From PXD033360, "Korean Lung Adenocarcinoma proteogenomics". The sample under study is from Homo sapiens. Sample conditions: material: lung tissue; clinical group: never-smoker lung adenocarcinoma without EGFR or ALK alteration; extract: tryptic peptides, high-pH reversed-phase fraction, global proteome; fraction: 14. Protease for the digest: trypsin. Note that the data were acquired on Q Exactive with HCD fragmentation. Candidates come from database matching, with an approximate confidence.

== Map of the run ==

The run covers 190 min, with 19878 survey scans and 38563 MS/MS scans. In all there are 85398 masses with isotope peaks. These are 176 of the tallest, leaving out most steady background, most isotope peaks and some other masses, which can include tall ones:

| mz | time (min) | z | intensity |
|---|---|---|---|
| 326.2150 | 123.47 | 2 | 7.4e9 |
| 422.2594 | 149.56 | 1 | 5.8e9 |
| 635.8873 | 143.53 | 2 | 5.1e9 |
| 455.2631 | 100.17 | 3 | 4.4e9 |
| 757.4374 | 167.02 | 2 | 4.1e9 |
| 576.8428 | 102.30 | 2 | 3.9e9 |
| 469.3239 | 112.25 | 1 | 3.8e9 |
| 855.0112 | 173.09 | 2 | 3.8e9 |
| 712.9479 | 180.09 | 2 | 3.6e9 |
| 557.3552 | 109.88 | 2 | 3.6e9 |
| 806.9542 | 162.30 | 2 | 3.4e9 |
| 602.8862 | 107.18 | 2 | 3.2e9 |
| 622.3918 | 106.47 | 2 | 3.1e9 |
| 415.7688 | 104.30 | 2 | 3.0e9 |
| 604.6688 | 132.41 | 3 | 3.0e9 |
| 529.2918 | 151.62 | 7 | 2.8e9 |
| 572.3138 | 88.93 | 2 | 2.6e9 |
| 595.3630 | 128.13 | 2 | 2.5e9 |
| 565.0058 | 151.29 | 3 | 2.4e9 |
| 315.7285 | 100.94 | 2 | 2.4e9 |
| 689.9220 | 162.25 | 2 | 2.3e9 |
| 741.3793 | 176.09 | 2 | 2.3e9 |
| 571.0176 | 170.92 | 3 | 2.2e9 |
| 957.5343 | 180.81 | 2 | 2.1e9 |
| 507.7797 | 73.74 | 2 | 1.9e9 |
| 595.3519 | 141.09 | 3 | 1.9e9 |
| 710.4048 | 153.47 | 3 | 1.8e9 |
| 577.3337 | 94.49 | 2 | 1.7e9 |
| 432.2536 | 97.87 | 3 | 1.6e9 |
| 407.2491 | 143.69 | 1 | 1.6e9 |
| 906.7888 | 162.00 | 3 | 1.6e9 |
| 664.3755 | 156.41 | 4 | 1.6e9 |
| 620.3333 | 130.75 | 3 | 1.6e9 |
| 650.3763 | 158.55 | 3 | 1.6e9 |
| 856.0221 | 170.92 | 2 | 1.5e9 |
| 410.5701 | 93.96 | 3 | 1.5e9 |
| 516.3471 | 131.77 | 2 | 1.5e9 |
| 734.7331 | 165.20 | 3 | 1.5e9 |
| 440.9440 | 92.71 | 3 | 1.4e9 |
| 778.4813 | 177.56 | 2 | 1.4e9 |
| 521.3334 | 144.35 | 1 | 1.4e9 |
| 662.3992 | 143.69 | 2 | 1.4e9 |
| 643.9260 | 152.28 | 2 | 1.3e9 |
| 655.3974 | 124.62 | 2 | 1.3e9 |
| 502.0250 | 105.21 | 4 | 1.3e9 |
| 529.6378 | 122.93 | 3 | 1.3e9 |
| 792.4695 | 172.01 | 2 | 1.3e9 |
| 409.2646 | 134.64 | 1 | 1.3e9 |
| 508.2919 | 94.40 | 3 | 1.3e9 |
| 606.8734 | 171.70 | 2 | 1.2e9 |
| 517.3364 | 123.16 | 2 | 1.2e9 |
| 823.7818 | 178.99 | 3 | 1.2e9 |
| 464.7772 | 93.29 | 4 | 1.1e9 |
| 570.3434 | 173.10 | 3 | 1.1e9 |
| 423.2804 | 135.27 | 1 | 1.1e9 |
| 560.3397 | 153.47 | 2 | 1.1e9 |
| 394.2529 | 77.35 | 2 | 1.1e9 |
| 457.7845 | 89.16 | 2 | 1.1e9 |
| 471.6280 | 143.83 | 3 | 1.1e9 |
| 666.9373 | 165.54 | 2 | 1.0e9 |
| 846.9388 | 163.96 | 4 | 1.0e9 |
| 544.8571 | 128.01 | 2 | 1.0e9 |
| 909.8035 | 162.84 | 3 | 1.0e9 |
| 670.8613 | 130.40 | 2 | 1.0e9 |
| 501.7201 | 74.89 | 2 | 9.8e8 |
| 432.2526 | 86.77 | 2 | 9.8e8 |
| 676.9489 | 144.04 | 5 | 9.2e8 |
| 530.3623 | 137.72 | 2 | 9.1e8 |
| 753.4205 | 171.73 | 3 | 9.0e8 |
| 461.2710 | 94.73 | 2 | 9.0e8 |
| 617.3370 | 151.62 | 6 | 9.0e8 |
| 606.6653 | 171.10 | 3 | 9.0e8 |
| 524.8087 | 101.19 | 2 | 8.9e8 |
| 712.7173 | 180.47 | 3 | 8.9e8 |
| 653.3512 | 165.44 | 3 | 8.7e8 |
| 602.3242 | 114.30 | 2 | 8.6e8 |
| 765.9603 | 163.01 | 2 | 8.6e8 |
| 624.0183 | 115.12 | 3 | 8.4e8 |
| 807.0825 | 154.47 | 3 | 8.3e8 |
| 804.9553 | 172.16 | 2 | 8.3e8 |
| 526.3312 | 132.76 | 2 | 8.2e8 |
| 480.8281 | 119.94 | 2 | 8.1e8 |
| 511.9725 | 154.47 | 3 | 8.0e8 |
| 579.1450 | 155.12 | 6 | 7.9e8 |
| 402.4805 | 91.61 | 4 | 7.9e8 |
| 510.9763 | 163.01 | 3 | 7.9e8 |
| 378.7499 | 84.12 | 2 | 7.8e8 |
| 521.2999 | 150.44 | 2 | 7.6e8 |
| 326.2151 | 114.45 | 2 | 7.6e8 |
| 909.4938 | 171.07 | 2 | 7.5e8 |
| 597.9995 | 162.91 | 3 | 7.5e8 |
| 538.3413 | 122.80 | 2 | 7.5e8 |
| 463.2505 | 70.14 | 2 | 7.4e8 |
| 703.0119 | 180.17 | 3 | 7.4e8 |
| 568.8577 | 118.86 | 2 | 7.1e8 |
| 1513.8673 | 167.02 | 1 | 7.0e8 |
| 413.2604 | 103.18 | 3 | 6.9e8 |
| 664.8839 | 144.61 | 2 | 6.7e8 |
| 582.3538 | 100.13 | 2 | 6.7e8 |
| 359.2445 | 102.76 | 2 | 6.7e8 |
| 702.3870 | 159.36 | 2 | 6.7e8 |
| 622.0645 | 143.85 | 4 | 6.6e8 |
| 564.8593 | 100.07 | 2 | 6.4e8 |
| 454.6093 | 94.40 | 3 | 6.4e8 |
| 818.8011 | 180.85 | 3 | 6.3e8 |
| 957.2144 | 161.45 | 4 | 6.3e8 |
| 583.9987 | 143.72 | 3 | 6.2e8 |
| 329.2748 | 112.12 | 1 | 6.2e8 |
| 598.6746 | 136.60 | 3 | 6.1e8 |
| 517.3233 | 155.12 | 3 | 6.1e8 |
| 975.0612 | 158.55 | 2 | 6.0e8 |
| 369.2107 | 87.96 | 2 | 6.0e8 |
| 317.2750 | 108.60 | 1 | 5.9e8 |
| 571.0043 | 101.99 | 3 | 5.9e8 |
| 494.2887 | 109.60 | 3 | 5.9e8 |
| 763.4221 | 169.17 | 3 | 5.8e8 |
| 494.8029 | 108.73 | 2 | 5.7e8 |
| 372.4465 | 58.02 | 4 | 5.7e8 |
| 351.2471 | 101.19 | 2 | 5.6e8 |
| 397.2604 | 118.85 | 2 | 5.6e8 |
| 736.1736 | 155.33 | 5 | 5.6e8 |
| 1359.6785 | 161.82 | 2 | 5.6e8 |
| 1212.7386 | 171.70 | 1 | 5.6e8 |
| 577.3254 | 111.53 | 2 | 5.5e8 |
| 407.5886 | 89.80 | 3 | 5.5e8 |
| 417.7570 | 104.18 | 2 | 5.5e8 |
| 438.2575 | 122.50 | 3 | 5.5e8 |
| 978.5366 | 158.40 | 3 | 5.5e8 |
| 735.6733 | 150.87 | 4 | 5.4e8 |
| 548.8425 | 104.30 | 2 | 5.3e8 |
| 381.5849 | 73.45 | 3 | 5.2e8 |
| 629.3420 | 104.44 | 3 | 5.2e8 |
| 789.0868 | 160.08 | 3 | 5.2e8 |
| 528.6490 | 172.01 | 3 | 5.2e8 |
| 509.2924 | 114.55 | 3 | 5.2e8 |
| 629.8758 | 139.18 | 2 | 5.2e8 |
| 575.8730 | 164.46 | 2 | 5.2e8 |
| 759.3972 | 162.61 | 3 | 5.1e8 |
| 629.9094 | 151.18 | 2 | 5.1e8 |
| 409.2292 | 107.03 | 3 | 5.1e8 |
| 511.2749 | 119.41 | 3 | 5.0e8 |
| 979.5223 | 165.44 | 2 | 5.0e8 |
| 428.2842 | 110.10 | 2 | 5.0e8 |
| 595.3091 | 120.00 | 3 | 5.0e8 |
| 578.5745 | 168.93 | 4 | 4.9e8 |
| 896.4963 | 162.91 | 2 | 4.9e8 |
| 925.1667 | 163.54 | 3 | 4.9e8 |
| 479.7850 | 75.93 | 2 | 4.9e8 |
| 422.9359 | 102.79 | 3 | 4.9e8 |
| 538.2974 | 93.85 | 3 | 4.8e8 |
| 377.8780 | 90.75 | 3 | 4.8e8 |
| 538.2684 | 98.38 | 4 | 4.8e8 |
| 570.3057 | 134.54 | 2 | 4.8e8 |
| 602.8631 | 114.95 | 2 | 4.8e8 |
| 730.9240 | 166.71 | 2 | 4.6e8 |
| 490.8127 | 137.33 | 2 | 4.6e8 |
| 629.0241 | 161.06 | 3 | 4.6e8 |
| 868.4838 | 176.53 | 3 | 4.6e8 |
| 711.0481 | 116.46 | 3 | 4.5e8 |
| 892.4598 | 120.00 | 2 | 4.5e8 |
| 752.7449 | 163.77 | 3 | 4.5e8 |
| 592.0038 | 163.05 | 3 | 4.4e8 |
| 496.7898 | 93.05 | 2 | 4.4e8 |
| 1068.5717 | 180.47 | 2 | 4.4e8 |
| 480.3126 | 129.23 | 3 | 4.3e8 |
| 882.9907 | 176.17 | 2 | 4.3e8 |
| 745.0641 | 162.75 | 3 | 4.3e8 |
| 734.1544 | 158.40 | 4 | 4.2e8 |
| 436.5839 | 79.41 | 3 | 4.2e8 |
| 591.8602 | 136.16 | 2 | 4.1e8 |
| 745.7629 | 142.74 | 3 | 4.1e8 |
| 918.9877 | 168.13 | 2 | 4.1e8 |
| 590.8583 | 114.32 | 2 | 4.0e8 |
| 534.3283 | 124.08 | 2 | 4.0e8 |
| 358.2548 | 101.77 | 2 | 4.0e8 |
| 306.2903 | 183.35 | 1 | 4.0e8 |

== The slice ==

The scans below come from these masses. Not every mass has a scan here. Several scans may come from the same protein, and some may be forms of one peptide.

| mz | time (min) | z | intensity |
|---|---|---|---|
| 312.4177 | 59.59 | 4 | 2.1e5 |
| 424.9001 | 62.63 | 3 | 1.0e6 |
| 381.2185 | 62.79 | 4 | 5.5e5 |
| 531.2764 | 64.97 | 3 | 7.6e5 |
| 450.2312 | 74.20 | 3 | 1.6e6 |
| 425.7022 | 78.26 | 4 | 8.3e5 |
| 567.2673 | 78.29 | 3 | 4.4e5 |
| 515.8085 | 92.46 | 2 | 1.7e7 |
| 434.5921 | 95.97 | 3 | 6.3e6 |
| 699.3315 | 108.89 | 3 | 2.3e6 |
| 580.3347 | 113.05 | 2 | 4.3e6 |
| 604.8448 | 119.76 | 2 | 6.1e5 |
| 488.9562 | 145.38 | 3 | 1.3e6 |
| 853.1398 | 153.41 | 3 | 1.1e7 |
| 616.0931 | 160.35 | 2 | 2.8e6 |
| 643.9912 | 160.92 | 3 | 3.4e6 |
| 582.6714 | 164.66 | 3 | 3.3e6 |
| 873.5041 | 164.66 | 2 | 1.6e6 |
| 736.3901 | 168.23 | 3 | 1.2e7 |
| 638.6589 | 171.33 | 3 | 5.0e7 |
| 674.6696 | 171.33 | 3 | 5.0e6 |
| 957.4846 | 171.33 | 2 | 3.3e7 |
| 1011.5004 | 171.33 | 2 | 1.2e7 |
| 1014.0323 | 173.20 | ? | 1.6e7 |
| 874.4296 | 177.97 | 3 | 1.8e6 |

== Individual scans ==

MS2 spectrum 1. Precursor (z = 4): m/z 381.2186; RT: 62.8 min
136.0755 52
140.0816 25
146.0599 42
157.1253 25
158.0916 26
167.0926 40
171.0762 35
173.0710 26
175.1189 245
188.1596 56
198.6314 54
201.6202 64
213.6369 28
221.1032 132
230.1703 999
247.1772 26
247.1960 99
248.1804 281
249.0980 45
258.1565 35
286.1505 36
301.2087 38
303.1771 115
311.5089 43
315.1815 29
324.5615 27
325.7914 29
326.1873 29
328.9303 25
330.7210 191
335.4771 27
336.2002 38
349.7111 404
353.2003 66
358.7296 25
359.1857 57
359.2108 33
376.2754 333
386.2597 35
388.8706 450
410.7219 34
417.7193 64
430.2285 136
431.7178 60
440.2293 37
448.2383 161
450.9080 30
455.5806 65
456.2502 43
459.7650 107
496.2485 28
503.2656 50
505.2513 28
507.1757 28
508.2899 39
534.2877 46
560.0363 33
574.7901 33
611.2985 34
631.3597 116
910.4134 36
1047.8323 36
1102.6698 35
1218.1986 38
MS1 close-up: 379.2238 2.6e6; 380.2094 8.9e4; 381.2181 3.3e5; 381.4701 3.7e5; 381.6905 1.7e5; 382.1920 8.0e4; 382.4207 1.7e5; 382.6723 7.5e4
Fragment matches: no assignments
Best hit: no peptide assigned

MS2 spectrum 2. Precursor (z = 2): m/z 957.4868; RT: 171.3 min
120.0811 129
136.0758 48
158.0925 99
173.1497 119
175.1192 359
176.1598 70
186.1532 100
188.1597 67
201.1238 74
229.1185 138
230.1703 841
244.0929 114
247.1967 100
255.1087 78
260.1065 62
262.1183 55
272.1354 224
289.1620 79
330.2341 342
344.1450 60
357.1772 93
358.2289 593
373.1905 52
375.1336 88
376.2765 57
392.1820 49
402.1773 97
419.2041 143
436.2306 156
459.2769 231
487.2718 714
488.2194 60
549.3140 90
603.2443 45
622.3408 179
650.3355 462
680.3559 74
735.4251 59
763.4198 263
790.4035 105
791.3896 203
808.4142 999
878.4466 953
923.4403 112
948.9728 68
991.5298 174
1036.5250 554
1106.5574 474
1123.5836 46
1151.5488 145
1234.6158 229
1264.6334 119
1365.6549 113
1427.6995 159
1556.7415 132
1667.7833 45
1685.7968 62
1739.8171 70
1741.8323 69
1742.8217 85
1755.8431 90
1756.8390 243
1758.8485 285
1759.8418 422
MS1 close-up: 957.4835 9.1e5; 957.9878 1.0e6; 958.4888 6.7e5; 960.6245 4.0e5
Fragment matches:
m/z 120.0811: imm. F
m/z 136.0758: imm. Y
m/z 158.0925: y1-NH3
m/z 175.1192: y1
m/z 201.1238: internal-LD-CO
m/z 229.1185: internal-LD
m/z 230.1703: tag ion
m/z 244.0929: internal-DQ
m/z 260.1065: internal-QM
m/z 262.1183: internal-FN
m/z 272.1354: y2-NH3
m/z 289.1620: y2
m/z 330.2341: a1
m/z 344.1450: internal-DID
m/z 357.1772: internal-IDQ
m/z 358.2289: b1
m/z 373.1905: internal-QMI
m/z 375.1336: internal-DQM
m/z 392.1820: internal-YLD
m/z 419.2041: y3-NH3
m/z 436.2306: y3
m/z 459.2769: a2
m/z 487.2718: b2
m/z 488.2194: internal-IDQM
m/z 549.3140: y4
m/z 622.3408: a3
m/z 650.3355: b3
m/z 680.3559: y5
m/z 735.4251: a4
m/z 763.4198: b4
m/z 791.3896: y6-NH3
m/z 808.4142: y6
m/z 878.4466: b5
m/z 923.4403: y7
m/z 948.9728: precursor-NH3^2
m/z 991.5298: b6
m/z 1036.5250: y8
m/z 1106.5574: b7
m/z 1151.5488: y9
m/z 1234.6158: b8
m/z 1264.6334: y10
m/z 1365.6549: b9
m/z 1427.6995: y11
m/z 1556.7415: y12
Best hit: [+229.1629]-QEYLDIDQMIFNR
Conf.: 0.99
From: Amine oxidase [copper-containing] 3 (AOC3, Q16853)

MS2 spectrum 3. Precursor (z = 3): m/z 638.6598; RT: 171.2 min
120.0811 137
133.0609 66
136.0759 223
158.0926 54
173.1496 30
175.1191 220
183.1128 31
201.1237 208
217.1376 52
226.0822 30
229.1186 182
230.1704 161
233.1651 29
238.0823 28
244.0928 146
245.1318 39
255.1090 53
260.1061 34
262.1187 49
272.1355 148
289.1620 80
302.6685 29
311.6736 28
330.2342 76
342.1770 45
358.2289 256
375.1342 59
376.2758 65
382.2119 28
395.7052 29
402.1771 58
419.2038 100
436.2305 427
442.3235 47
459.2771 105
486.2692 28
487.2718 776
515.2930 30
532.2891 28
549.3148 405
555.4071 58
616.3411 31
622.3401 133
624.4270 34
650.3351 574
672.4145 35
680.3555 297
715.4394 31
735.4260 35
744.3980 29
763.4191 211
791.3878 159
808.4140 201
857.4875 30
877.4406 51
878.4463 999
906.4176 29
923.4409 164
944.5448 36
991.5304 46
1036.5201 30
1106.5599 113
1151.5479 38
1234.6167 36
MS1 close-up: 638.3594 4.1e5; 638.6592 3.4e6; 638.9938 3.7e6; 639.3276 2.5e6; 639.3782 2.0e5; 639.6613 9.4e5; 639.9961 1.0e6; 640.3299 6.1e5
The same neutral mass as scan 2, in a different charge state and at about the same time. Recurring here: scan 2's y2, y3, y4, y5, y6, y7, y8 and y9.
Fragment matches:
m/z 120.0811: imm. F
m/z 136.0759: imm. Y
m/z 158.0926: y1-NH3
m/z 175.1191: y1
m/z 201.1237: internal-LD-CO
m/z 217.1376: internal-MI-CO
m/z 229.1186: internal-LD
m/z 230.1704: tag ion
m/z 244.0928: internal-DQ
m/z 245.1318: internal-MI
m/z 260.1061: internal-QM
m/z 262.1187: internal-FN
m/z 272.1355: y2-NH3
m/z 289.1620: y2
m/z 330.2342: a1
m/z 358.2289: b1
m/z 375.1342: internal-DQM
m/z 419.2038: y3-NH3
m/z 436.2305: y3
m/z 459.2771: a2
m/z 487.2718: b2
m/z 532.2891: y4-NH3
m/z 549.3148: y4
m/z 622.3401: a3
m/z 650.3351: b3
m/z 680.3555: y5
m/z 735.4260: a4
m/z 763.4191: b4
m/z 791.3878: y6-NH3
m/z 808.4140: y6
m/z 878.4463: b5
m/z 906.4176: y7-NH3
m/z 923.4409: y7
m/z 991.5304: b6
m/z 1036.5201: y8
m/z 1106.5599: b7
m/z 1151.5479: y9
m/z 1234.6167: b8
Best hit: [+229.1629]-QEYLDIDQMIFNR
Conf.: 0.99
From: Amine oxidase [copper-containing] 3 (AOC3, Q16853)

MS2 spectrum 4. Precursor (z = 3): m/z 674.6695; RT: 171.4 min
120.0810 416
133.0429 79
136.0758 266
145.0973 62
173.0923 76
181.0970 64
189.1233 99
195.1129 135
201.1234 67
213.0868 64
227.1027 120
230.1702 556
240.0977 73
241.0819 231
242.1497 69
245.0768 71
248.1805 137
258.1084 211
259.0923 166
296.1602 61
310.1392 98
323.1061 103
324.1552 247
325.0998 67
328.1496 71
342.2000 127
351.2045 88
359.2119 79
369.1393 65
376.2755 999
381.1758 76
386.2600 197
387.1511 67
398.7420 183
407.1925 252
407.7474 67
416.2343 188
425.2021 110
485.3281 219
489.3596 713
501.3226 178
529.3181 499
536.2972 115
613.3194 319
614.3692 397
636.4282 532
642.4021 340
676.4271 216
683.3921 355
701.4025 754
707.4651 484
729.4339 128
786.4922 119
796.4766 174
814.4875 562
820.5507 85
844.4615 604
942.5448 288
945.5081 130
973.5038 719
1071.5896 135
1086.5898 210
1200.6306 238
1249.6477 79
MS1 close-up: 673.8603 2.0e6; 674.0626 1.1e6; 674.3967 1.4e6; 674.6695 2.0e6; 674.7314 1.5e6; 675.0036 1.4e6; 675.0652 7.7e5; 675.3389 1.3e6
Fragment matches:
m/z 133.0429: imm. C(cam)
m/z 136.0758: imm. Y
m/z 189.1233: y2
m/z 230.1702: tag ion
m/z 310.1392: internal-PET-H2O
m/z 324.1552: internal-PPE
m/z 328.1496: internal-PET
m/z 359.2119: b1
m/z 416.2343: b2
m/z 425.2021: internal-PPET
m/z 501.3226: a3
m/z 529.3181: b3
m/z 613.3194: y6
m/z 642.4021: b4
m/z 729.4339: b5
m/z 844.4615: b6
m/z 945.5081: a7
m/z 973.5038: b7
m/z 1086.5898: b8
m/z 1249.6477: b9
Best hit: [+229.1629]-EGILSDEIYC[+57.0215]PPETAV
Conf.: 0.99
From: Ezrin (EZR, P15311)

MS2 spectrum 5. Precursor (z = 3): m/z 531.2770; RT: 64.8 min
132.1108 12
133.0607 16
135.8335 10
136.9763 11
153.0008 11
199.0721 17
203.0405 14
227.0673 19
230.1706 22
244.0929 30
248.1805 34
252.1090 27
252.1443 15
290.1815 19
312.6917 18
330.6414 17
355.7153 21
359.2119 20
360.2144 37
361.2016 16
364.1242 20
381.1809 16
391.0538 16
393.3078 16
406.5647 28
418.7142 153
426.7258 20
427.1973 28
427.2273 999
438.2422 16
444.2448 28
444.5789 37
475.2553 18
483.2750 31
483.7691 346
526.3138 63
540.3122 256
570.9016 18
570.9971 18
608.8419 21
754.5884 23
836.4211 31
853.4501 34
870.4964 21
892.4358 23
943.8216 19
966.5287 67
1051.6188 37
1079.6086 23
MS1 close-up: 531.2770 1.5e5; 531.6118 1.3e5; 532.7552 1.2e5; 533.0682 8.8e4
Fragment matches:
m/z 133.0607: y1
m/z 230.1706: tag ion
m/z 244.0929: y2-H2O
m/z 252.1090: internal-HN
m/z 312.6917: b3^2
m/z 361.2016: b4-NH3^2
m/z 418.7142: b5-NH3^2
m/z 427.2273: b5^2
m/z 475.2553: b6-NH3^2
m/z 483.7691: b6^2
m/z 540.3122: b7^2
m/z 608.8419: b8^2
m/z 836.4211: b5-NH3
m/z 853.4501: b5
m/z 966.5287: b6
m/z 1051.6188: a7
m/z 1079.6086: b7
Best hit: [+229.1629]-RTHNDIIHNEN
Conf.: 0.98
From: Ezrin (EZR, P15311)

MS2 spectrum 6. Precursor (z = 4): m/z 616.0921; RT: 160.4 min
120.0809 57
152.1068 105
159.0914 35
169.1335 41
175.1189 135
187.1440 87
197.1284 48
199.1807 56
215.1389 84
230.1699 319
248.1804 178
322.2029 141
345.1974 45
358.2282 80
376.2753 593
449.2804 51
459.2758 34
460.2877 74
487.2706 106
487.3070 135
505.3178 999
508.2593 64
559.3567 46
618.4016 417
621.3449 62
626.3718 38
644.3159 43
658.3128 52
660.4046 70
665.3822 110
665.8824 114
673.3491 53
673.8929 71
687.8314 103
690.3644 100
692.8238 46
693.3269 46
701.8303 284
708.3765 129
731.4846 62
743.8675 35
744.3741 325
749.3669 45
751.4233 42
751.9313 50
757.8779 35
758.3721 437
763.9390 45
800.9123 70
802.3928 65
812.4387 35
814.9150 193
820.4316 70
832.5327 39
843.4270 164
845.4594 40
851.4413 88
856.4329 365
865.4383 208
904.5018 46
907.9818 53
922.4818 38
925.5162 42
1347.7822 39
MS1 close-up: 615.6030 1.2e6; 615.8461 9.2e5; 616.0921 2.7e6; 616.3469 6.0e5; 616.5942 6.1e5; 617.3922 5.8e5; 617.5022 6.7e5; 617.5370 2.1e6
Fragment matches:
m/z 159.0914: imm. W
m/z 187.1440: internal-IT-CO
m/z 197.1284: internal-IT-H2O
m/z 215.1389: internal-IT
m/z 230.1699: tag ion
m/z 358.2282: b1
m/z 376.2753: y1
m/z 459.2758: a2
m/z 487.2706: b2
m/z 487.3070: y2-H2O
m/z 505.3178: y2
m/z 618.4016: y3
m/z 658.3128: b8^2
m/z 673.3491: b3
m/z 692.8238: b9-H2O^2
m/z 693.3269: b9-H2O^2 iso1
m/z 701.8303: b9^2
m/z 731.4846: y4
m/z 749.3669: b10-H2O^2
m/z 758.3721: b10^2
m/z 802.3928: b4
m/z 814.9150: b11^2
m/z 832.5327: y5
m/z 856.4329: b12-H2O^2
m/z 865.4383: b12^2
Best hit: [+229.1629]-QEWENNRESLITLIEK[+229.1629] isolated at M+1
Conf.: 0.99
From: Carboxypeptidase D (CPD, O75976)

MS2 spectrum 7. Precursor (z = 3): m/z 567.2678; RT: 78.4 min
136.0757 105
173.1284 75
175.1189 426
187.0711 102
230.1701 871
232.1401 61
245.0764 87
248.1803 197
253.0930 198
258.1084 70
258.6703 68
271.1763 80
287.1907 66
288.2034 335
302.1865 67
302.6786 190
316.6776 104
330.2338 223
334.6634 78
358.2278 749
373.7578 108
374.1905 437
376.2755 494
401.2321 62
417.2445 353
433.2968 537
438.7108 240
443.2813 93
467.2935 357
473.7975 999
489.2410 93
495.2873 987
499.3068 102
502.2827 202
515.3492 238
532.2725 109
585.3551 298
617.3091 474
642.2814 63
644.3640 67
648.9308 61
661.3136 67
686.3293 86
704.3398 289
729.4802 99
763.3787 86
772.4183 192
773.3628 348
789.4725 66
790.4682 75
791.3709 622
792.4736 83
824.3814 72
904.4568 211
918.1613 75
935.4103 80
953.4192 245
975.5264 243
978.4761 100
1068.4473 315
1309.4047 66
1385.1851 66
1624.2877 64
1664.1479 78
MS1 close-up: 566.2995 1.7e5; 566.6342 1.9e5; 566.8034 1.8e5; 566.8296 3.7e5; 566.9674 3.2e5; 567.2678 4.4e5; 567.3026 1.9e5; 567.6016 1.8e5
Fragment matches:
m/z 136.0757: imm. Y
m/z 175.1189: y1
m/z 230.1701: tag ion
m/z 271.1763: y2-NH3
m/z 288.2034: y2
m/z 316.6776: b3^2
m/z 330.2338: a1
m/z 358.2278: b1
m/z 374.1905: b4^2
m/z 417.2445: y3
m/z 438.7108: b5^2
m/z 467.2935: a2
m/z 495.2873: b2
m/z 532.2725: y4
m/z 642.2814: b8^2
m/z 661.3136: y5
m/z 824.3814: y6
m/z 935.4103: y7-H2O
m/z 953.4192: y7
m/z 1068.4473: y8
Best hit: [+229.1629]-QHHDEYEDEIR
Conf.: 0.99
From: Carboxypeptidase D (CPD, O75976)

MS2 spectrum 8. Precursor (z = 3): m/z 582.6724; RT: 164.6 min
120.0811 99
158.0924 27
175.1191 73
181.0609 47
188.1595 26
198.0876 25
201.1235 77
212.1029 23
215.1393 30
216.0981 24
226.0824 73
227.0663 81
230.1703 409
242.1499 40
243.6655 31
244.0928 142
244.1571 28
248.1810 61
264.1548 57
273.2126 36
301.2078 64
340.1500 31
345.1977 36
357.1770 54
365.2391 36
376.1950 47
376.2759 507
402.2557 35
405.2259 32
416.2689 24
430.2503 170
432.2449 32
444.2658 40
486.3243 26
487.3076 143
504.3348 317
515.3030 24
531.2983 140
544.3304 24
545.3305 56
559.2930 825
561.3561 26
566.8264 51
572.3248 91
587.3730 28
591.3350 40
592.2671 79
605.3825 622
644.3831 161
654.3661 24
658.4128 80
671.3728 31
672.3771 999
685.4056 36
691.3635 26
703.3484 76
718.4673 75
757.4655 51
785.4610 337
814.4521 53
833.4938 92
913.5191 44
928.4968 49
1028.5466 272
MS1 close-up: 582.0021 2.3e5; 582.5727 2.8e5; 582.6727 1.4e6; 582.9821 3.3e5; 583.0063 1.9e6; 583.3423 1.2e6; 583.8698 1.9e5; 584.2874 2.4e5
Fragment matches:
m/z 215.1393: internal-IT
m/z 216.0981: internal-QD-CO
m/z 230.1703: tag ion
m/z 242.1499: internal-IQ
m/z 244.0928: internal-QD
m/z 244.1571: y2-NH3^2
m/z 273.2126: a1
m/z 301.2078: b1
m/z 357.1770: internal-IQD
m/z 376.2759: y1
m/z 402.2557: a2
m/z 430.2503: b2
m/z 486.3243: y2-H2O
m/z 487.3076: y2-NH3
m/z 504.3348: y2
m/z 531.2983: a3
m/z 559.2930: b3
m/z 587.3730: y3-H2O
m/z 605.3825: y3
m/z 644.3831: a4
m/z 654.3661: b4-H2O
m/z 672.3771: b4
m/z 718.4673: y4
m/z 757.4655: a5
m/z 785.4610: b5
m/z 833.4938: y5
m/z 913.5191: b6
m/z 1028.5466: b7
Best hit: [+229.1629]-AEELIQDITQK[+229.1629]
Conf.: 0.99
From: Ezrin (EZR, P15311)

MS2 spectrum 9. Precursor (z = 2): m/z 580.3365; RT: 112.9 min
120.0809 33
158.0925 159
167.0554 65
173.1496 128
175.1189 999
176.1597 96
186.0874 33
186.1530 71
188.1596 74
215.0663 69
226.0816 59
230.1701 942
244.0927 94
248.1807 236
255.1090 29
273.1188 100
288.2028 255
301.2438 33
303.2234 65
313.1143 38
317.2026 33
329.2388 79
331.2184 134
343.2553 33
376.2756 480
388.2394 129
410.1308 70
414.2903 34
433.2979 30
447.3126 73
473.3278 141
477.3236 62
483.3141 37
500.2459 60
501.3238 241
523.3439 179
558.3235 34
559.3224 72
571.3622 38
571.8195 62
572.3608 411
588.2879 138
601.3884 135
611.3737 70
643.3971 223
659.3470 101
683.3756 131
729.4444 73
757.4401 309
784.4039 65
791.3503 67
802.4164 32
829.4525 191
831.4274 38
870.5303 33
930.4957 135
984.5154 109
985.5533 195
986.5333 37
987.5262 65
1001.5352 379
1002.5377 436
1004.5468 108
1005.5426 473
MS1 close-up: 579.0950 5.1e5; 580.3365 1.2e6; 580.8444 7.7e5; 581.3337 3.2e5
Fragment matches:
m/z 158.0925: y1-NH3
m/z 175.1189: y1
m/z 230.1701: tag ion
m/z 273.1188: y2-NH3
m/z 303.2234: a1
m/z 331.2184: b1
m/z 388.2394: b2
m/z 473.3278: a3
m/z 483.3141: b3-H2O
m/z 500.2459: y4-NH3
m/z 501.3238: b3
m/z 571.8195: precursor-NH3^2
m/z 572.3608: b4
m/z 643.3971: b5
m/z 659.3470: y6
m/z 729.4444: a6
m/z 757.4401: b6
m/z 829.4525: y8
m/z 870.5303: b7
m/z 985.5533: b8
Best hit: [+229.1629]-TGLAANLDR
Conf.: 0.99
From: Vigilin (HDLBP, Q00341)

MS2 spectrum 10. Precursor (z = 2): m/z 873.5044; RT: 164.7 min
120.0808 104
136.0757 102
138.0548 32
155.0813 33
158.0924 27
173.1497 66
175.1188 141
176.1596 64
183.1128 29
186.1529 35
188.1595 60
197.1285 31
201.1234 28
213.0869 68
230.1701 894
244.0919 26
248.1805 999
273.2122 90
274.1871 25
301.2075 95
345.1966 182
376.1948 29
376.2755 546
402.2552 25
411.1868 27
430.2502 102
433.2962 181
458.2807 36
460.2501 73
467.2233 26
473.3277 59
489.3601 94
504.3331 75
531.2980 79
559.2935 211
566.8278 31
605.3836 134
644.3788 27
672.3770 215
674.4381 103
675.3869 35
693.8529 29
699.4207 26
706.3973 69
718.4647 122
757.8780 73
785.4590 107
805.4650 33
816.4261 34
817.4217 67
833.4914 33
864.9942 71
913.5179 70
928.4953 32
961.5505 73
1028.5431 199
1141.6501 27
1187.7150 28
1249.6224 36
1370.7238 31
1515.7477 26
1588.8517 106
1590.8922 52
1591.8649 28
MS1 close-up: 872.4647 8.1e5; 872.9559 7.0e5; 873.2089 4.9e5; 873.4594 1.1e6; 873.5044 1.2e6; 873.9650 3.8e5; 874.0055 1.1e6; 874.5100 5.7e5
Same neutral mass as scan 8, in a different charge state and at about the same time. Shared peaks include that scan's b5, b6, b7, y1, y2, y3, y4 and y5.
Fragment matches:
m/z 230.1701: tag ion
m/z 273.2122: a1
m/z 301.2075: b1
m/z 376.2755: y1
m/z 402.2552: a2
m/z 430.2502: b2
m/z 504.3331: y2
m/z 531.2980: a3
m/z 559.2935: b3
m/z 605.3836: y3
m/z 644.3788: a4
m/z 672.3770: b4
m/z 718.4647: y4
m/z 785.4590: b5
m/z 833.4914: y5
m/z 864.9942: precursor-NH3^2
m/z 913.5179: b6
m/z 961.5505: y6
m/z 1028.5431: b7
m/z 1187.7150: y8
m/z 1370.7238: b10
Best hit: [+229.1629]-AEELIQDITQK[+229.1629]
Conf.: 0.99
From: Ezrin (EZR, P15311)

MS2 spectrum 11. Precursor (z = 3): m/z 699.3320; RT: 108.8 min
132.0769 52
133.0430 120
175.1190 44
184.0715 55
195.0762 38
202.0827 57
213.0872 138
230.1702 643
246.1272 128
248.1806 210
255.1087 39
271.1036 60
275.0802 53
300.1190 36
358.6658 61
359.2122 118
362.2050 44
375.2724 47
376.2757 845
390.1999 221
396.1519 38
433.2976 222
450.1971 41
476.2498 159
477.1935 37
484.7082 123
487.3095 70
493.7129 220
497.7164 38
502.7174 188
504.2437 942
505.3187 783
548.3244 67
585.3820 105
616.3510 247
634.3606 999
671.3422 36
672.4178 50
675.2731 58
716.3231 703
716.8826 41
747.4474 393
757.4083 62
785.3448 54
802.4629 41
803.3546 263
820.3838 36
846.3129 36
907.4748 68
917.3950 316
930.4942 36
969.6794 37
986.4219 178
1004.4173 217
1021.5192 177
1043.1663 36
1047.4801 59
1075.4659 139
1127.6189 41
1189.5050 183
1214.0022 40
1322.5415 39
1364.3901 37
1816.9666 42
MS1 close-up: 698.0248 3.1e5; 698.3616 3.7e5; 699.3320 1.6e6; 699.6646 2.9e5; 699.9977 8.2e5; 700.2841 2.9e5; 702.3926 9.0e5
Fragment matches:
m/z 133.0430: imm. C(cam)
m/z 184.0715: internal-SN-H2O
m/z 202.0827: internal-SN
m/z 213.0872: internal-PD
m/z 230.1702: tag ion
m/z 275.0802: internal-NC[+57.0215]
m/z 300.1190: internal-PDS
m/z 362.2050: a1
m/z 376.2757: y1
m/z 390.1999: b1
m/z 476.2498: a2
m/z 487.3095: y2-H2O
m/z 504.2437: b2
m/z 505.3187: y2
m/z 616.3510: y3-H2O
m/z 634.3606: y3
m/z 716.3231: b4
m/z 747.4474: y4
m/z 785.3448: b5-H2O
m/z 803.3546: b5
m/z 907.4748: y5
m/z 917.3950: b6
m/z 986.4219: b7-H2O
m/z 1021.5192: y6
m/z 1075.4659: b8
m/z 1189.5050: b9
Best hit: [+229.1629]-C[+57.0215]NPDSNSANC[+57.0215]LEEK[+229.1629]
Conf.: 0.99
From: Serglycin (SRGN, P10124)

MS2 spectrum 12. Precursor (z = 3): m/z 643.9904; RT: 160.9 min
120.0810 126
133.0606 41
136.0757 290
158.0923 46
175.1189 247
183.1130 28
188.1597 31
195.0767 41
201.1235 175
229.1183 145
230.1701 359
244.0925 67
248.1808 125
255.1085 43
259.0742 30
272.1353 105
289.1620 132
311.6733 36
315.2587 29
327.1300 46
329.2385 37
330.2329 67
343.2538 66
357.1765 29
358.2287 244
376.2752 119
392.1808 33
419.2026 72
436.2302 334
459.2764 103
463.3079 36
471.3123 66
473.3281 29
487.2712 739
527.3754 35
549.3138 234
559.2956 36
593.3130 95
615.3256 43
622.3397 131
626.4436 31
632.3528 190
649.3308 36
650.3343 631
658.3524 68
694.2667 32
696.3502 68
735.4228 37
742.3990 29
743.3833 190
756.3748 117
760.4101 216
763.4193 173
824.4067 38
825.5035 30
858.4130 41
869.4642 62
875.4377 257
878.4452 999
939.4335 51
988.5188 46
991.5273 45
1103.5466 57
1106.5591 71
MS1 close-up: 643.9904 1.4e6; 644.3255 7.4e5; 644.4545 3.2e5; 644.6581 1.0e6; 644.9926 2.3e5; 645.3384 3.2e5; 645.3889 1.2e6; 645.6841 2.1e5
Relative to scan 2, the neutral mass is about 15.99 Da heavier. Shared peaks include scan 2's b4, b5, b6, b7, y1, y2, y3 and y4. Shifted by that mass: that scan's y5 to 696.3502, y6 to 824.4067, y7 to 939.4335.
Fragment matches:
m/z 120.0810: imm. F
m/z 136.0757: imm. Y
m/z 158.0923: y1-NH3
m/z 175.1189: y1
m/z 201.1235: internal-LD-CO
m/z 229.1183: internal-LD
m/z 230.1701: tag ion
m/z 244.0925: internal-DQ
m/z 272.1353: y2-NH3
m/z 289.1620: y2
m/z 330.2329: a1
m/z 357.1765: internal-IDQ
m/z 358.2287: b1
m/z 392.1808: internal-YLD
m/z 419.2026: y3-NH3
m/z 436.2302: y3
m/z 459.2764: a2
m/z 487.2712: b2
m/z 549.3138: y4
m/z 622.3397: a3
m/z 632.3528: y5-CH4SO
m/z 650.3343: b3
m/z 696.3502: y5
m/z 735.4228: a4
m/z 760.4101: y6-CH4SO
m/z 763.4193: b4
m/z 824.4067: y6
m/z 875.4377: y7-CH4SO
m/z 878.4452: b5
m/z 939.4335: y7
m/z 988.5188: y8-CH4SO
m/z 991.5273: b6
m/z 1103.5466: y9-CH4SO
m/z 1106.5591: b7
Best hit: [+229.1629]-QEYLDIDQM[+15.9949]IFNR
Conf.: 0.99
From: Amine oxidase [copper-containing] 3 (AOC3, Q16853)

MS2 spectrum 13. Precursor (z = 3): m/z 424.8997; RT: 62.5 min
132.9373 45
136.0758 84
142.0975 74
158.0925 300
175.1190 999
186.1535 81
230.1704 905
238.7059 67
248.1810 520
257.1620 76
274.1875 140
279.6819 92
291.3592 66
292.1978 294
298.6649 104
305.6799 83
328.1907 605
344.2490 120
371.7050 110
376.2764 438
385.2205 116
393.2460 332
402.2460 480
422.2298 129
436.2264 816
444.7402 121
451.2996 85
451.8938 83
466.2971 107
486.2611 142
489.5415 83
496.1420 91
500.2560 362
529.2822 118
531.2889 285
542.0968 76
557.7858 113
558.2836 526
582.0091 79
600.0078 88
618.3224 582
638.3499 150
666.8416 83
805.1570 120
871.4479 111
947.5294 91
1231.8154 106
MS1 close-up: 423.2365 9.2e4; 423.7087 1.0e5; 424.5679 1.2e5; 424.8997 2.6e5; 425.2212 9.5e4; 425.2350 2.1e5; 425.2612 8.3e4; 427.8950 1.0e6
Fragment matches:
m/z 158.0925: y1-NH3
m/z 175.1190: y1
m/z 230.1704: tag ion
m/z 257.1620: y2-NH3
m/z 274.1875: y2
m/z 328.1907: b4^2
m/z 371.7050: b5^2
m/z 385.2205: y3-NH3
m/z 402.2460: y3
m/z 436.2264: b6^2
m/z 466.2971: b2-NH3
m/z 500.2560: b7^2
m/z 531.2889: y4
m/z 618.3224: y5
m/z 638.3499: b4-NH3
m/z 871.4479: b6
Best hit: [+229.1629]-PRGDSEQVR
Conf.: 0.99
From: Tetraspanin-15 (TSPAN15, O95858)

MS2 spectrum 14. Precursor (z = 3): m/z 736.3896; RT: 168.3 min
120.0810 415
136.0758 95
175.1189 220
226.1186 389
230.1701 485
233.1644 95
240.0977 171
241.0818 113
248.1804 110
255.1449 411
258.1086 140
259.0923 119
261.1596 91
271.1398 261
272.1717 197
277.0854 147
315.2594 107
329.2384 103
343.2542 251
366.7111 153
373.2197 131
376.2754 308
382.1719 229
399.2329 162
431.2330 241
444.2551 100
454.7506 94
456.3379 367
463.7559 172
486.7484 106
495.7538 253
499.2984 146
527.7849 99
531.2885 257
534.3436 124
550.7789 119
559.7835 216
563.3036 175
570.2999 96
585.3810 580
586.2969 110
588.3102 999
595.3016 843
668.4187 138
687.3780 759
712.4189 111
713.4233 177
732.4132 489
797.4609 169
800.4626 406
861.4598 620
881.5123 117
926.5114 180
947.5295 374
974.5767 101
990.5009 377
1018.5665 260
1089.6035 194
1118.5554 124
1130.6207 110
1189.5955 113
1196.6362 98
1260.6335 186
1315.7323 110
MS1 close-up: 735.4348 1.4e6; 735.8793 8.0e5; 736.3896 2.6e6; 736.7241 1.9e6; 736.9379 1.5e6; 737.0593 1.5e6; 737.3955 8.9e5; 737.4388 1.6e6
Fragment matches:
m/z 120.0810: imm. F
m/z 175.1189: y1
m/z 230.1701: tag ion
m/z 233.1644: internal-FL-CO
m/z 240.0977: internal-EQ-H2O
m/z 241.0818: internal-EE-H2O
m/z 255.1449: y2-NH3
m/z 258.1086: internal-EQ
m/z 259.0923: internal-EE
m/z 261.1596: internal-FL
m/z 271.1398: internal-QAA
m/z 272.1717: y2
m/z 277.0854: internal-EM[+15.9949]
m/z 315.2594: a1
m/z 343.2542: b1
m/z 373.2197: y3
m/z 444.2551: y4
m/z 456.3379: b2
m/z 531.2885: y5
m/z 570.2999: y6-H2O
m/z 585.3810: b3
m/z 588.3102: y6
m/z 668.4187: b4-CH4SO
m/z 687.3780: y7
m/z 732.4132: b4
m/z 797.4609: b5-CH4SO
m/z 800.4626: y8
m/z 861.4598: b5
m/z 947.5295: y9
m/z 990.5009: b6
m/z 1018.5665: y10
m/z 1089.6035: y11
m/z 1118.5554: b7
m/z 1189.5955: b8
m/z 1196.6362: b9-CH4SO
m/z 1260.6335: b9
Best hit: [+229.1629]-LLEM[+15.9949]EEQAAFLVGSATPR
Conf.: 0.99
From: Amine oxidase [copper-containing] 3 (AOC3, Q16853)

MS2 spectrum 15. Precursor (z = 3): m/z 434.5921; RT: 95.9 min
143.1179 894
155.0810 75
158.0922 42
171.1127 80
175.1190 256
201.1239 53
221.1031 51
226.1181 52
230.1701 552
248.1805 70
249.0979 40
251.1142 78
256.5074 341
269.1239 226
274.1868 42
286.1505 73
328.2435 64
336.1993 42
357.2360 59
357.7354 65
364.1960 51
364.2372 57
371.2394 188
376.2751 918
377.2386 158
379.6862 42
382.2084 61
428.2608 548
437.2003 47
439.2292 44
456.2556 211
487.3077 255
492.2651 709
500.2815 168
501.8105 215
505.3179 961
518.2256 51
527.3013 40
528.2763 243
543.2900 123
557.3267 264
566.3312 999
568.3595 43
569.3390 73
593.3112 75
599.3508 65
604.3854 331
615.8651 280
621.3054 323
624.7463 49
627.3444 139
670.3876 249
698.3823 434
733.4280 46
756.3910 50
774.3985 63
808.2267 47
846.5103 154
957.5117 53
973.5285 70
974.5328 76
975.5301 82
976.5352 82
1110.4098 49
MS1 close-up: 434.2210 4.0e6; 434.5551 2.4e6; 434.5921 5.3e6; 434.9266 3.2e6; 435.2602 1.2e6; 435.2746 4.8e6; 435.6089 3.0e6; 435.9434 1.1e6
Fragment matches:
m/z 143.1179: a2
m/z 171.1127: b2
m/z 230.1701: tag ion
m/z 286.1505: internal-ER
m/z 376.2751: y1
m/z 428.2608: a4
m/z 439.2292: b4-NH3
m/z 456.2556: b4
m/z 487.3077: y2-H2O
m/z 501.8105: y6^2
m/z 505.3179: y2
m/z 528.2763: internal-ERLE
m/z 557.3267: y7-H2O^2
m/z 566.3312: y7^2
m/z 569.3390: b5
m/z 604.3854: y3
m/z 615.8651: y8^2
m/z 670.3876: a6
m/z 698.3823: b6
m/z 733.4280: y4
m/z 846.5103: y5
Best hit: AVERLEVEK[+229.1629]
Conf.: 0.99
From: Vigilin (HDLBP, Q00341)

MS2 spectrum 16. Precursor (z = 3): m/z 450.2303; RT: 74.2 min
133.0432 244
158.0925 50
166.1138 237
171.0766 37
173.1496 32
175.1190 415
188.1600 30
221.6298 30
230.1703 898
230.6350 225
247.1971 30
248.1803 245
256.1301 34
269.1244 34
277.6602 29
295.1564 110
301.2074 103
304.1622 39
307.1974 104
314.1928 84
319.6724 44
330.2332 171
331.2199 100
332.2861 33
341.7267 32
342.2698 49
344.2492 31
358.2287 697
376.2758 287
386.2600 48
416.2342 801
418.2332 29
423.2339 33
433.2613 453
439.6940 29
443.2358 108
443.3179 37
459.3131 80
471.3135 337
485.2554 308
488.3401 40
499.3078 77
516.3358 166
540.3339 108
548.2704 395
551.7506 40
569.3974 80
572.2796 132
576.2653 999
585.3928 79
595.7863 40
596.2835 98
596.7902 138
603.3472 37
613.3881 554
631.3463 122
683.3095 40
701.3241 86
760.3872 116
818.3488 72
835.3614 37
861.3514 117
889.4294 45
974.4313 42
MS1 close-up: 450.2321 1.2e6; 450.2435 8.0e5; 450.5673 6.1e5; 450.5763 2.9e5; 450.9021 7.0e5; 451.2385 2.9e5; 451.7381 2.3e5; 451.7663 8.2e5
Fragment matches:
m/z 133.0432: imm. C(cam)
m/z 158.0925: y1-NH3
m/z 166.1138: y2^2
m/z 175.1190: y1
m/z 221.6298: y3-H2O^2
m/z 230.1703: tag ion
m/z 230.6350: y3^2
m/z 295.1564: y4^2
m/z 314.1928: y2-NH3
m/z 330.2332: a1
m/z 331.2199: y2
m/z 358.2287: b1
m/z 439.6940: y6^2
m/z 443.2358: y3-NH3
m/z 443.3179: a2
m/z 471.3135: b2
m/z 572.2796: y4-NH3
m/z 603.3472: a3
m/z 631.3463: b3
m/z 701.3241: y5-NH3
m/z 760.3872: b4
m/z 861.3514: y6-NH3
m/z 889.4294: b5
m/z 974.4313: y7-NH3
Best hit: [+229.1629]-QLC[+57.0215]EEERR
Conf.: 0.90
From: Trafficking protein particle complex subunit 14 (TRAPPC14, Q8WVR3)

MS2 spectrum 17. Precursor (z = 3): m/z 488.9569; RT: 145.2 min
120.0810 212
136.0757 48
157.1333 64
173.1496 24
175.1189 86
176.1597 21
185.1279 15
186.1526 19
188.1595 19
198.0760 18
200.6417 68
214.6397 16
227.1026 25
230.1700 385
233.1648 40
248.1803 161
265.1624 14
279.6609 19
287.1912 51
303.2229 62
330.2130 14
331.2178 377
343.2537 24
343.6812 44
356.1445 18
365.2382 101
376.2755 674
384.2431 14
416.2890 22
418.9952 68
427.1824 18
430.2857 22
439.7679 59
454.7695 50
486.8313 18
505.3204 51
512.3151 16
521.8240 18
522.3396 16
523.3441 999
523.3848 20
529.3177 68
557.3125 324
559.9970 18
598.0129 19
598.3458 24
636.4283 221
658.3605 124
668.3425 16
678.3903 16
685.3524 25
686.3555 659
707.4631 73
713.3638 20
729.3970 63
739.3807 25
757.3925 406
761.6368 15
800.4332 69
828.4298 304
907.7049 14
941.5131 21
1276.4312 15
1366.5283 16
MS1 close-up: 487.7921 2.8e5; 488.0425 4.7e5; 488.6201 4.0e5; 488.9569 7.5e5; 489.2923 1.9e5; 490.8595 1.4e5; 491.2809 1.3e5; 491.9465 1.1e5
Fragment matches: no assignments
Best hit: unknown

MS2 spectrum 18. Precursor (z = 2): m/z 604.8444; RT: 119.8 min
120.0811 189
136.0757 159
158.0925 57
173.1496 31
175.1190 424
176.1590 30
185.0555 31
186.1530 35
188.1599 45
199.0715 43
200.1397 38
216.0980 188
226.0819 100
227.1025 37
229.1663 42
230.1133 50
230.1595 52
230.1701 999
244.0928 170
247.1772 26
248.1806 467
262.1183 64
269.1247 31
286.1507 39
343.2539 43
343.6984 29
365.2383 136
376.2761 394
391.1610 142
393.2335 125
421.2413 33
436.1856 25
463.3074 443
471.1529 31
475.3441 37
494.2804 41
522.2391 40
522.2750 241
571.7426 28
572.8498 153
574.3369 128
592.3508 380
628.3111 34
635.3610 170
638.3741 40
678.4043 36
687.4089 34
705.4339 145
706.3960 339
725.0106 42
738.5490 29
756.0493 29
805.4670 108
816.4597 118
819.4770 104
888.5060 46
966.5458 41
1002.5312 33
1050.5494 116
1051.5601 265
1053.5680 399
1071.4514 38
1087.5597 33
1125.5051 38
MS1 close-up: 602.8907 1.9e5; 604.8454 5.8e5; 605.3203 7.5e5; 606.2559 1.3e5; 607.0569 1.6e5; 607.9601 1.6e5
Fragment matches:
m/z 136.0757: imm. Y
m/z 158.0925: y1-NH3
m/z 175.1190: y1
m/z 230.1701: tag ion
m/z 286.1507: y2-NH3
m/z 365.2383: a1
m/z 393.2335: b1
m/z 494.2804: a2
m/z 522.2750: b2
m/z 574.3369: y5
m/z 635.3610: b3
m/z 678.4043: a4
m/z 687.4089: y6
m/z 706.3960: b4
m/z 805.4670: b5
m/z 816.4597: y7
m/z 888.5060: b6-H2O
Best hit: [+229.1629]-YQ[+0.9840]LAVTQR
Conf.: 0.99
From: Amine oxidase [copper-containing] 3 (AOC3, Q16853)

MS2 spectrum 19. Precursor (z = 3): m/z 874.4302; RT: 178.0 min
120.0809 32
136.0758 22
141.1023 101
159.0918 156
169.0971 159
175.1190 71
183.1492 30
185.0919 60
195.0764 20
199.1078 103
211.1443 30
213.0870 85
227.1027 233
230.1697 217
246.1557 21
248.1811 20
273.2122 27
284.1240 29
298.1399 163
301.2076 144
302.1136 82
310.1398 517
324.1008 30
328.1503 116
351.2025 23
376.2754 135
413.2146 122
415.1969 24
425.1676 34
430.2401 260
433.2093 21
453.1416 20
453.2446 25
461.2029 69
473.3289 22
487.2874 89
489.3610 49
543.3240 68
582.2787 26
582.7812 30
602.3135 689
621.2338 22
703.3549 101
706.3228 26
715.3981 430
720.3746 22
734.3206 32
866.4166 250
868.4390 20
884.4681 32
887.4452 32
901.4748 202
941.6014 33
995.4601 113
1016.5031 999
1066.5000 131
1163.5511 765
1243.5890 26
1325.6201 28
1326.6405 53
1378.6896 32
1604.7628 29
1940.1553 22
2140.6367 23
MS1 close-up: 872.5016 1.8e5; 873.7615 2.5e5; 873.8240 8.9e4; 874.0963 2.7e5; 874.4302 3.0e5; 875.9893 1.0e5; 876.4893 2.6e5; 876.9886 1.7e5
Fragment matches:
m/z 136.0758: imm. Y
m/z 141.1023: internal-PA-CO
m/z 159.0918: imm. W
m/z 169.0971: internal-PA
m/z 175.1190: y1
m/z 183.1492: internal-LP-CO
m/z 185.0919: internal-PS
m/z 199.1078: internal-PE-CO
m/z 211.1443: internal-LP
m/z 213.0870: internal-DP
m/z 227.1027: internal-PE
m/z 230.1697: tag ion
m/z 246.1557: y2
m/z 273.2122: a1
m/z 298.1399: internal-PAE
m/z 301.2076: b1
m/z 302.1136: internal-WD
m/z 310.1398: internal-PET-H2O
m/z 324.1008: internal-YC[+57.0215]
m/z 328.1503: internal-PET
m/z 413.2146: y4-NH3
m/z 415.1969: internal-WDL
m/z 430.2401: y4
m/z 453.1416: internal-EYC[+57.0215]
m/z 461.2029: internal-PAEY
m/z 487.2874: b2
m/z 543.3240: y5
m/z 582.2787: y10^2
m/z 582.7812: y10^2 iso1
m/z 602.3135: b3
m/z 621.2338: internal-PAEYC[+57.0215]
m/z 703.3549: y6
m/z 715.3981: b4
m/z 734.3206: internal-PAEYC[+57.0215]L
m/z 866.4166: y7
m/z 901.4748: b5
m/z 995.4601: y8
m/z 1016.5031: b6
m/z 1066.5000: y9
m/z 1163.5511: y10
Best hit: [+229.1629]-AWDLWDPETLPAEYC[+57.0215]LPSAR isolated at M+2
Conf.: 0.99
From: L-fucose kinase (FCSK, Q8N0W3)

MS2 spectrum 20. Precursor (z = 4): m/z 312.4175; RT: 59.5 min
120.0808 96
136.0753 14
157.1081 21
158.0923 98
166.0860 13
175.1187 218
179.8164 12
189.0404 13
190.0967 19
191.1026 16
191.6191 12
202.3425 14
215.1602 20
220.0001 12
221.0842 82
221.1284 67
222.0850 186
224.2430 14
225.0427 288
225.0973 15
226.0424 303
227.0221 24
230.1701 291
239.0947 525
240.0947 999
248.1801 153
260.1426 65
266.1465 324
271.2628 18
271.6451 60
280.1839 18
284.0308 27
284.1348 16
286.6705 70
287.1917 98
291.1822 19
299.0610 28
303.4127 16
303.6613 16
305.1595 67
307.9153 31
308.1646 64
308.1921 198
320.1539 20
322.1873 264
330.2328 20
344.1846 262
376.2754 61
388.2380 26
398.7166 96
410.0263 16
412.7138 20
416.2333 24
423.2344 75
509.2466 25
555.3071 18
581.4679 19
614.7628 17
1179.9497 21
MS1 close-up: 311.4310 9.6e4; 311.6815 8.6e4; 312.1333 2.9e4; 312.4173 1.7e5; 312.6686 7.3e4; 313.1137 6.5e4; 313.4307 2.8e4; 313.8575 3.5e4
Fragment matches:
m/z 120.0808: imm. F
m/z 157.1081: y1-H2O
m/z 158.0923: y1-NH3
m/z 175.1187: y1
m/z 230.1701: tag ion
m/z 271.6451: y4-H2O^2
m/z 286.6705: b3^2
m/z 287.1917: b1
m/z 305.1595: y2-NH3
m/z 307.9153: precursor-H2O^4
m/z 308.1646: precursor-NH3^4
m/z 322.1873: y2
m/z 344.1846: b4^2
m/z 388.2380: a2
m/z 412.7138: b5^2
m/z 416.2333: b2
m/z 423.2344: y3
m/z 555.3071: b3-NH3
Best hit: [+229.1629]-GERDHTFR
Conf.: 0.99
From: Histone-lysine N-methyltransferase 2C (KMT2C, Q8NEZ4)

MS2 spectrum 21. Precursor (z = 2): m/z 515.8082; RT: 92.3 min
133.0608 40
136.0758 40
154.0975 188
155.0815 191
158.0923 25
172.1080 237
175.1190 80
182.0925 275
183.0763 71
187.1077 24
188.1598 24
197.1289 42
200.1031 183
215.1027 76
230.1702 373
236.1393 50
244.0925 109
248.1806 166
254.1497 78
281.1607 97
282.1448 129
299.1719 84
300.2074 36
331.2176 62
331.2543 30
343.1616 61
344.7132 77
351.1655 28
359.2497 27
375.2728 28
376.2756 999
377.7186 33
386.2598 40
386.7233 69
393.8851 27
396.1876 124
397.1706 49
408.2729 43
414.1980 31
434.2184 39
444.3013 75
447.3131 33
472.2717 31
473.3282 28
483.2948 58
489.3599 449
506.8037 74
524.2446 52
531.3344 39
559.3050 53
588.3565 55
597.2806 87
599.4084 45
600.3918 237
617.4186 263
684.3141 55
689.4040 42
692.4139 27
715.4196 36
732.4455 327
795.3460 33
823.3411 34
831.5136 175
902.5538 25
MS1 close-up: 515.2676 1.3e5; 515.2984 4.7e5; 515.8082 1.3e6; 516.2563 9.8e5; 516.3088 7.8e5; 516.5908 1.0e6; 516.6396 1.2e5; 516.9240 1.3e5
Fragment matches:
m/z 172.1080: a2
m/z 182.0925: b2-H2O
m/z 183.0763: b2-NH3
m/z 187.1077: internal-VD-CO
m/z 200.1031: b2
m/z 215.1027: internal-VD
m/z 230.1702: tag ion
m/z 244.0925: internal-DQ
m/z 281.1607: b3-H2O
m/z 282.1448: b3-NH3
m/z 299.1719: b3
m/z 343.1616: internal-VDQ
m/z 359.2497: y1-NH3
m/z 376.2756: y1
m/z 396.1876: b4-H2O
m/z 397.1706: b4-NH3
m/z 414.1980: b4
m/z 489.3599: y2
m/z 506.8037: precursor-H2O^2
m/z 524.2446: b5-H2O
m/z 599.4084: y3-H2O
m/z 600.3918: y3-NH3
m/z 617.4186: y3
m/z 715.4196: y4-NH3
m/z 732.4455: y4
m/z 831.5136: y5
m/z 902.5538: y6
Best hit: QAVDQIK[+229.1629]
Conf.: 0.99
From: Ezrin (EZR, P15311)

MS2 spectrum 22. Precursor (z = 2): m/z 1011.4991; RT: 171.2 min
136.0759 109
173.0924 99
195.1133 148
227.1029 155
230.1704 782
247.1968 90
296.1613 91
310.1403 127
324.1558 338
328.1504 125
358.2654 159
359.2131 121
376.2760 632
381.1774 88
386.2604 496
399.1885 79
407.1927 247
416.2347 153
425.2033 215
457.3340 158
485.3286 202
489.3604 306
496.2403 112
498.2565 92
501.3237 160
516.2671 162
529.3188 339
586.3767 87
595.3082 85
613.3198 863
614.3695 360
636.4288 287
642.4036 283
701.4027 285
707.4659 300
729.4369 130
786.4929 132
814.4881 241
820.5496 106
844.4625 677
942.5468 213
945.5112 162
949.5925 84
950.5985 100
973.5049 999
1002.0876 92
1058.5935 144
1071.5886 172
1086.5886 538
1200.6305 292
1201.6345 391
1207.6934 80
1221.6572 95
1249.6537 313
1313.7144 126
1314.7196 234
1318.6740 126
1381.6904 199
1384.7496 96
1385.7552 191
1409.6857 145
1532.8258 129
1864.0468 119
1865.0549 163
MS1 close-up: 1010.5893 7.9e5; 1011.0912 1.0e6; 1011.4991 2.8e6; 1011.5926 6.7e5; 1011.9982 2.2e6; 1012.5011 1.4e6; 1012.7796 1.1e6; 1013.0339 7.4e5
Same neutral mass as scan 4, in a different charge state and at about the same time. The peaks in common include that scan's b3, b4, b5, b6, b7, b8, b9 and y6.
Fragment matches:
m/z 136.0759: imm. Y
m/z 230.1704: tag ion
m/z 310.1403: internal-PET-H2O
m/z 324.1558: internal-PPE
m/z 328.1504: internal-PET
m/z 359.2131: b1
m/z 399.1885: internal-PETA
m/z 416.2347: b2
m/z 425.2033: internal-PPET
m/z 496.2403: internal-PPETA
m/z 498.2565: y5-H2O
m/z 501.3237: a3
m/z 516.2671: y5
m/z 529.3188: b3
m/z 595.3082: y6-H2O
m/z 613.3198: y6
m/z 642.4036: b4
m/z 729.4369: b5
m/z 844.4625: b6
m/z 945.5112: a7
m/z 973.5049: b7
m/z 1058.5935: a8
m/z 1086.5886: b8
m/z 1221.6572: a9
m/z 1249.6537: b9
m/z 1381.6904: a10
m/z 1409.6857: b10
Best hit: [+229.1629]-EGILSDEIYC[+57.0215]PPETAV
Conf.: 0.99
From: Ezrin (EZR, P15311)

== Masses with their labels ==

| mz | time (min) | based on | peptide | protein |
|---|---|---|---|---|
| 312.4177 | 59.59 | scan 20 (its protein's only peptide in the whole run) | [+229.1629]-GERDHTFR | KMT2C (rests on one peptide) |
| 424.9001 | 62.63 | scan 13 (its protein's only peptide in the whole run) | [+229.1629]-PRGDSEQVR | TSPAN15 (rests on one peptide) |
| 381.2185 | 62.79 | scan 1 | no label | - |
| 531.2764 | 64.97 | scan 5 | [+229.1629]-RTHNDIIHNEN | EZR |
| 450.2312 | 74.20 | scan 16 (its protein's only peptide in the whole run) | [+229.1629]-QLC[+57.0215]EEERR | TRAPPC14 (rests on one peptide) |
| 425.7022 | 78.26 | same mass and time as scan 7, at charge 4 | [+229.1629]-QHHDEYEDEIR | CPD |
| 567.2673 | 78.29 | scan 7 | [+229.1629]-QHHDEYEDEIR | CPD |
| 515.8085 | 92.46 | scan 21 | QAVDQIK[+229.1629] | EZR |
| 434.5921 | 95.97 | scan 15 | AVERLEVEK[+229.1629] | HDLBP |
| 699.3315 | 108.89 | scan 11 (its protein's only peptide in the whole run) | [+229.1629]-C[+57.0215]NPDSNSANC[+57.0215]LEEK[+229.1629] | SRGN (rests on one peptide) |
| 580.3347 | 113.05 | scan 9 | [+229.1629]-TGLAANLDR | HDLBP |
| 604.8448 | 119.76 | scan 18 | [+229.1629]-YQ[+0.9840]LAVTQR | AOC3 |
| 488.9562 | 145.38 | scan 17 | no label | - |
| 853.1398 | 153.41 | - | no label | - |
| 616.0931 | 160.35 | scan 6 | [+229.1629]-QEWENNRESLITLIEK[+229.1629] isolated at M+1 | CPD |
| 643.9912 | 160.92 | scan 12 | [+229.1629]-QEYLDIDQM[+15.9949]IFNR | AOC3 |
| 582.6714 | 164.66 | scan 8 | [+229.1629]-AEELIQDITQK[+229.1629] | EZR |
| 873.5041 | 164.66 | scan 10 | [+229.1629]-AEELIQDITQK[+229.1629] | EZR |
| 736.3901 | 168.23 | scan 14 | [+229.1629]-LLEM[+15.9949]EEQAAFLVGSATPR | AOC3 |
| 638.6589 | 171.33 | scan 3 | [+229.1629]-QEYLDIDQMIFNR | AOC3 |
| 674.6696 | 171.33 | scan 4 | [+229.1629]-EGILSDEIYC[+57.0215]PPETAV | EZR |
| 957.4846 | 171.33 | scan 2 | [+229.1629]-QEYLDIDQMIFNR | AOC3 |
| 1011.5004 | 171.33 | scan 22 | [+229.1629]-EGILSDEIYC[+57.0215]PPETAV | EZR |
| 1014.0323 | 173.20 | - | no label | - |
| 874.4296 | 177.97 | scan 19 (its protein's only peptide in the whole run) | [+229.1629]-AWDLWDPETLPAEYC[+57.0215]LPSAR isolated at M+2 | FCSK (rests on one peptide) |

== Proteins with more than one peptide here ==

- Scans 2, 3, 12, 14 and 18: 3 peptides of Amine oxidase [copper-containing] 3 (AOC3, Q16853). These scans cover residues 174-186, 568-585 and 630-637 of its 763 residues.
- Scans 4, 5, 8, 10, 21 and 22: 4 peptides of Ezrin (EZR, P15311). These scans cover residues 90-100, 108-123, 406-412 and 547-557 of its 586 residues.
- Scans 6 and 7: 2 peptides of Carboxypeptidase D (CPD, O75976). These scans cover residues 364-379 and 1339-1349 of its 1380 residues.
- Scans 9 and 15: 2 peptides of Vigilin (HDLBP, Q00341). These scans cover residues 223-231 and 1021-1029 of its 1268 residues.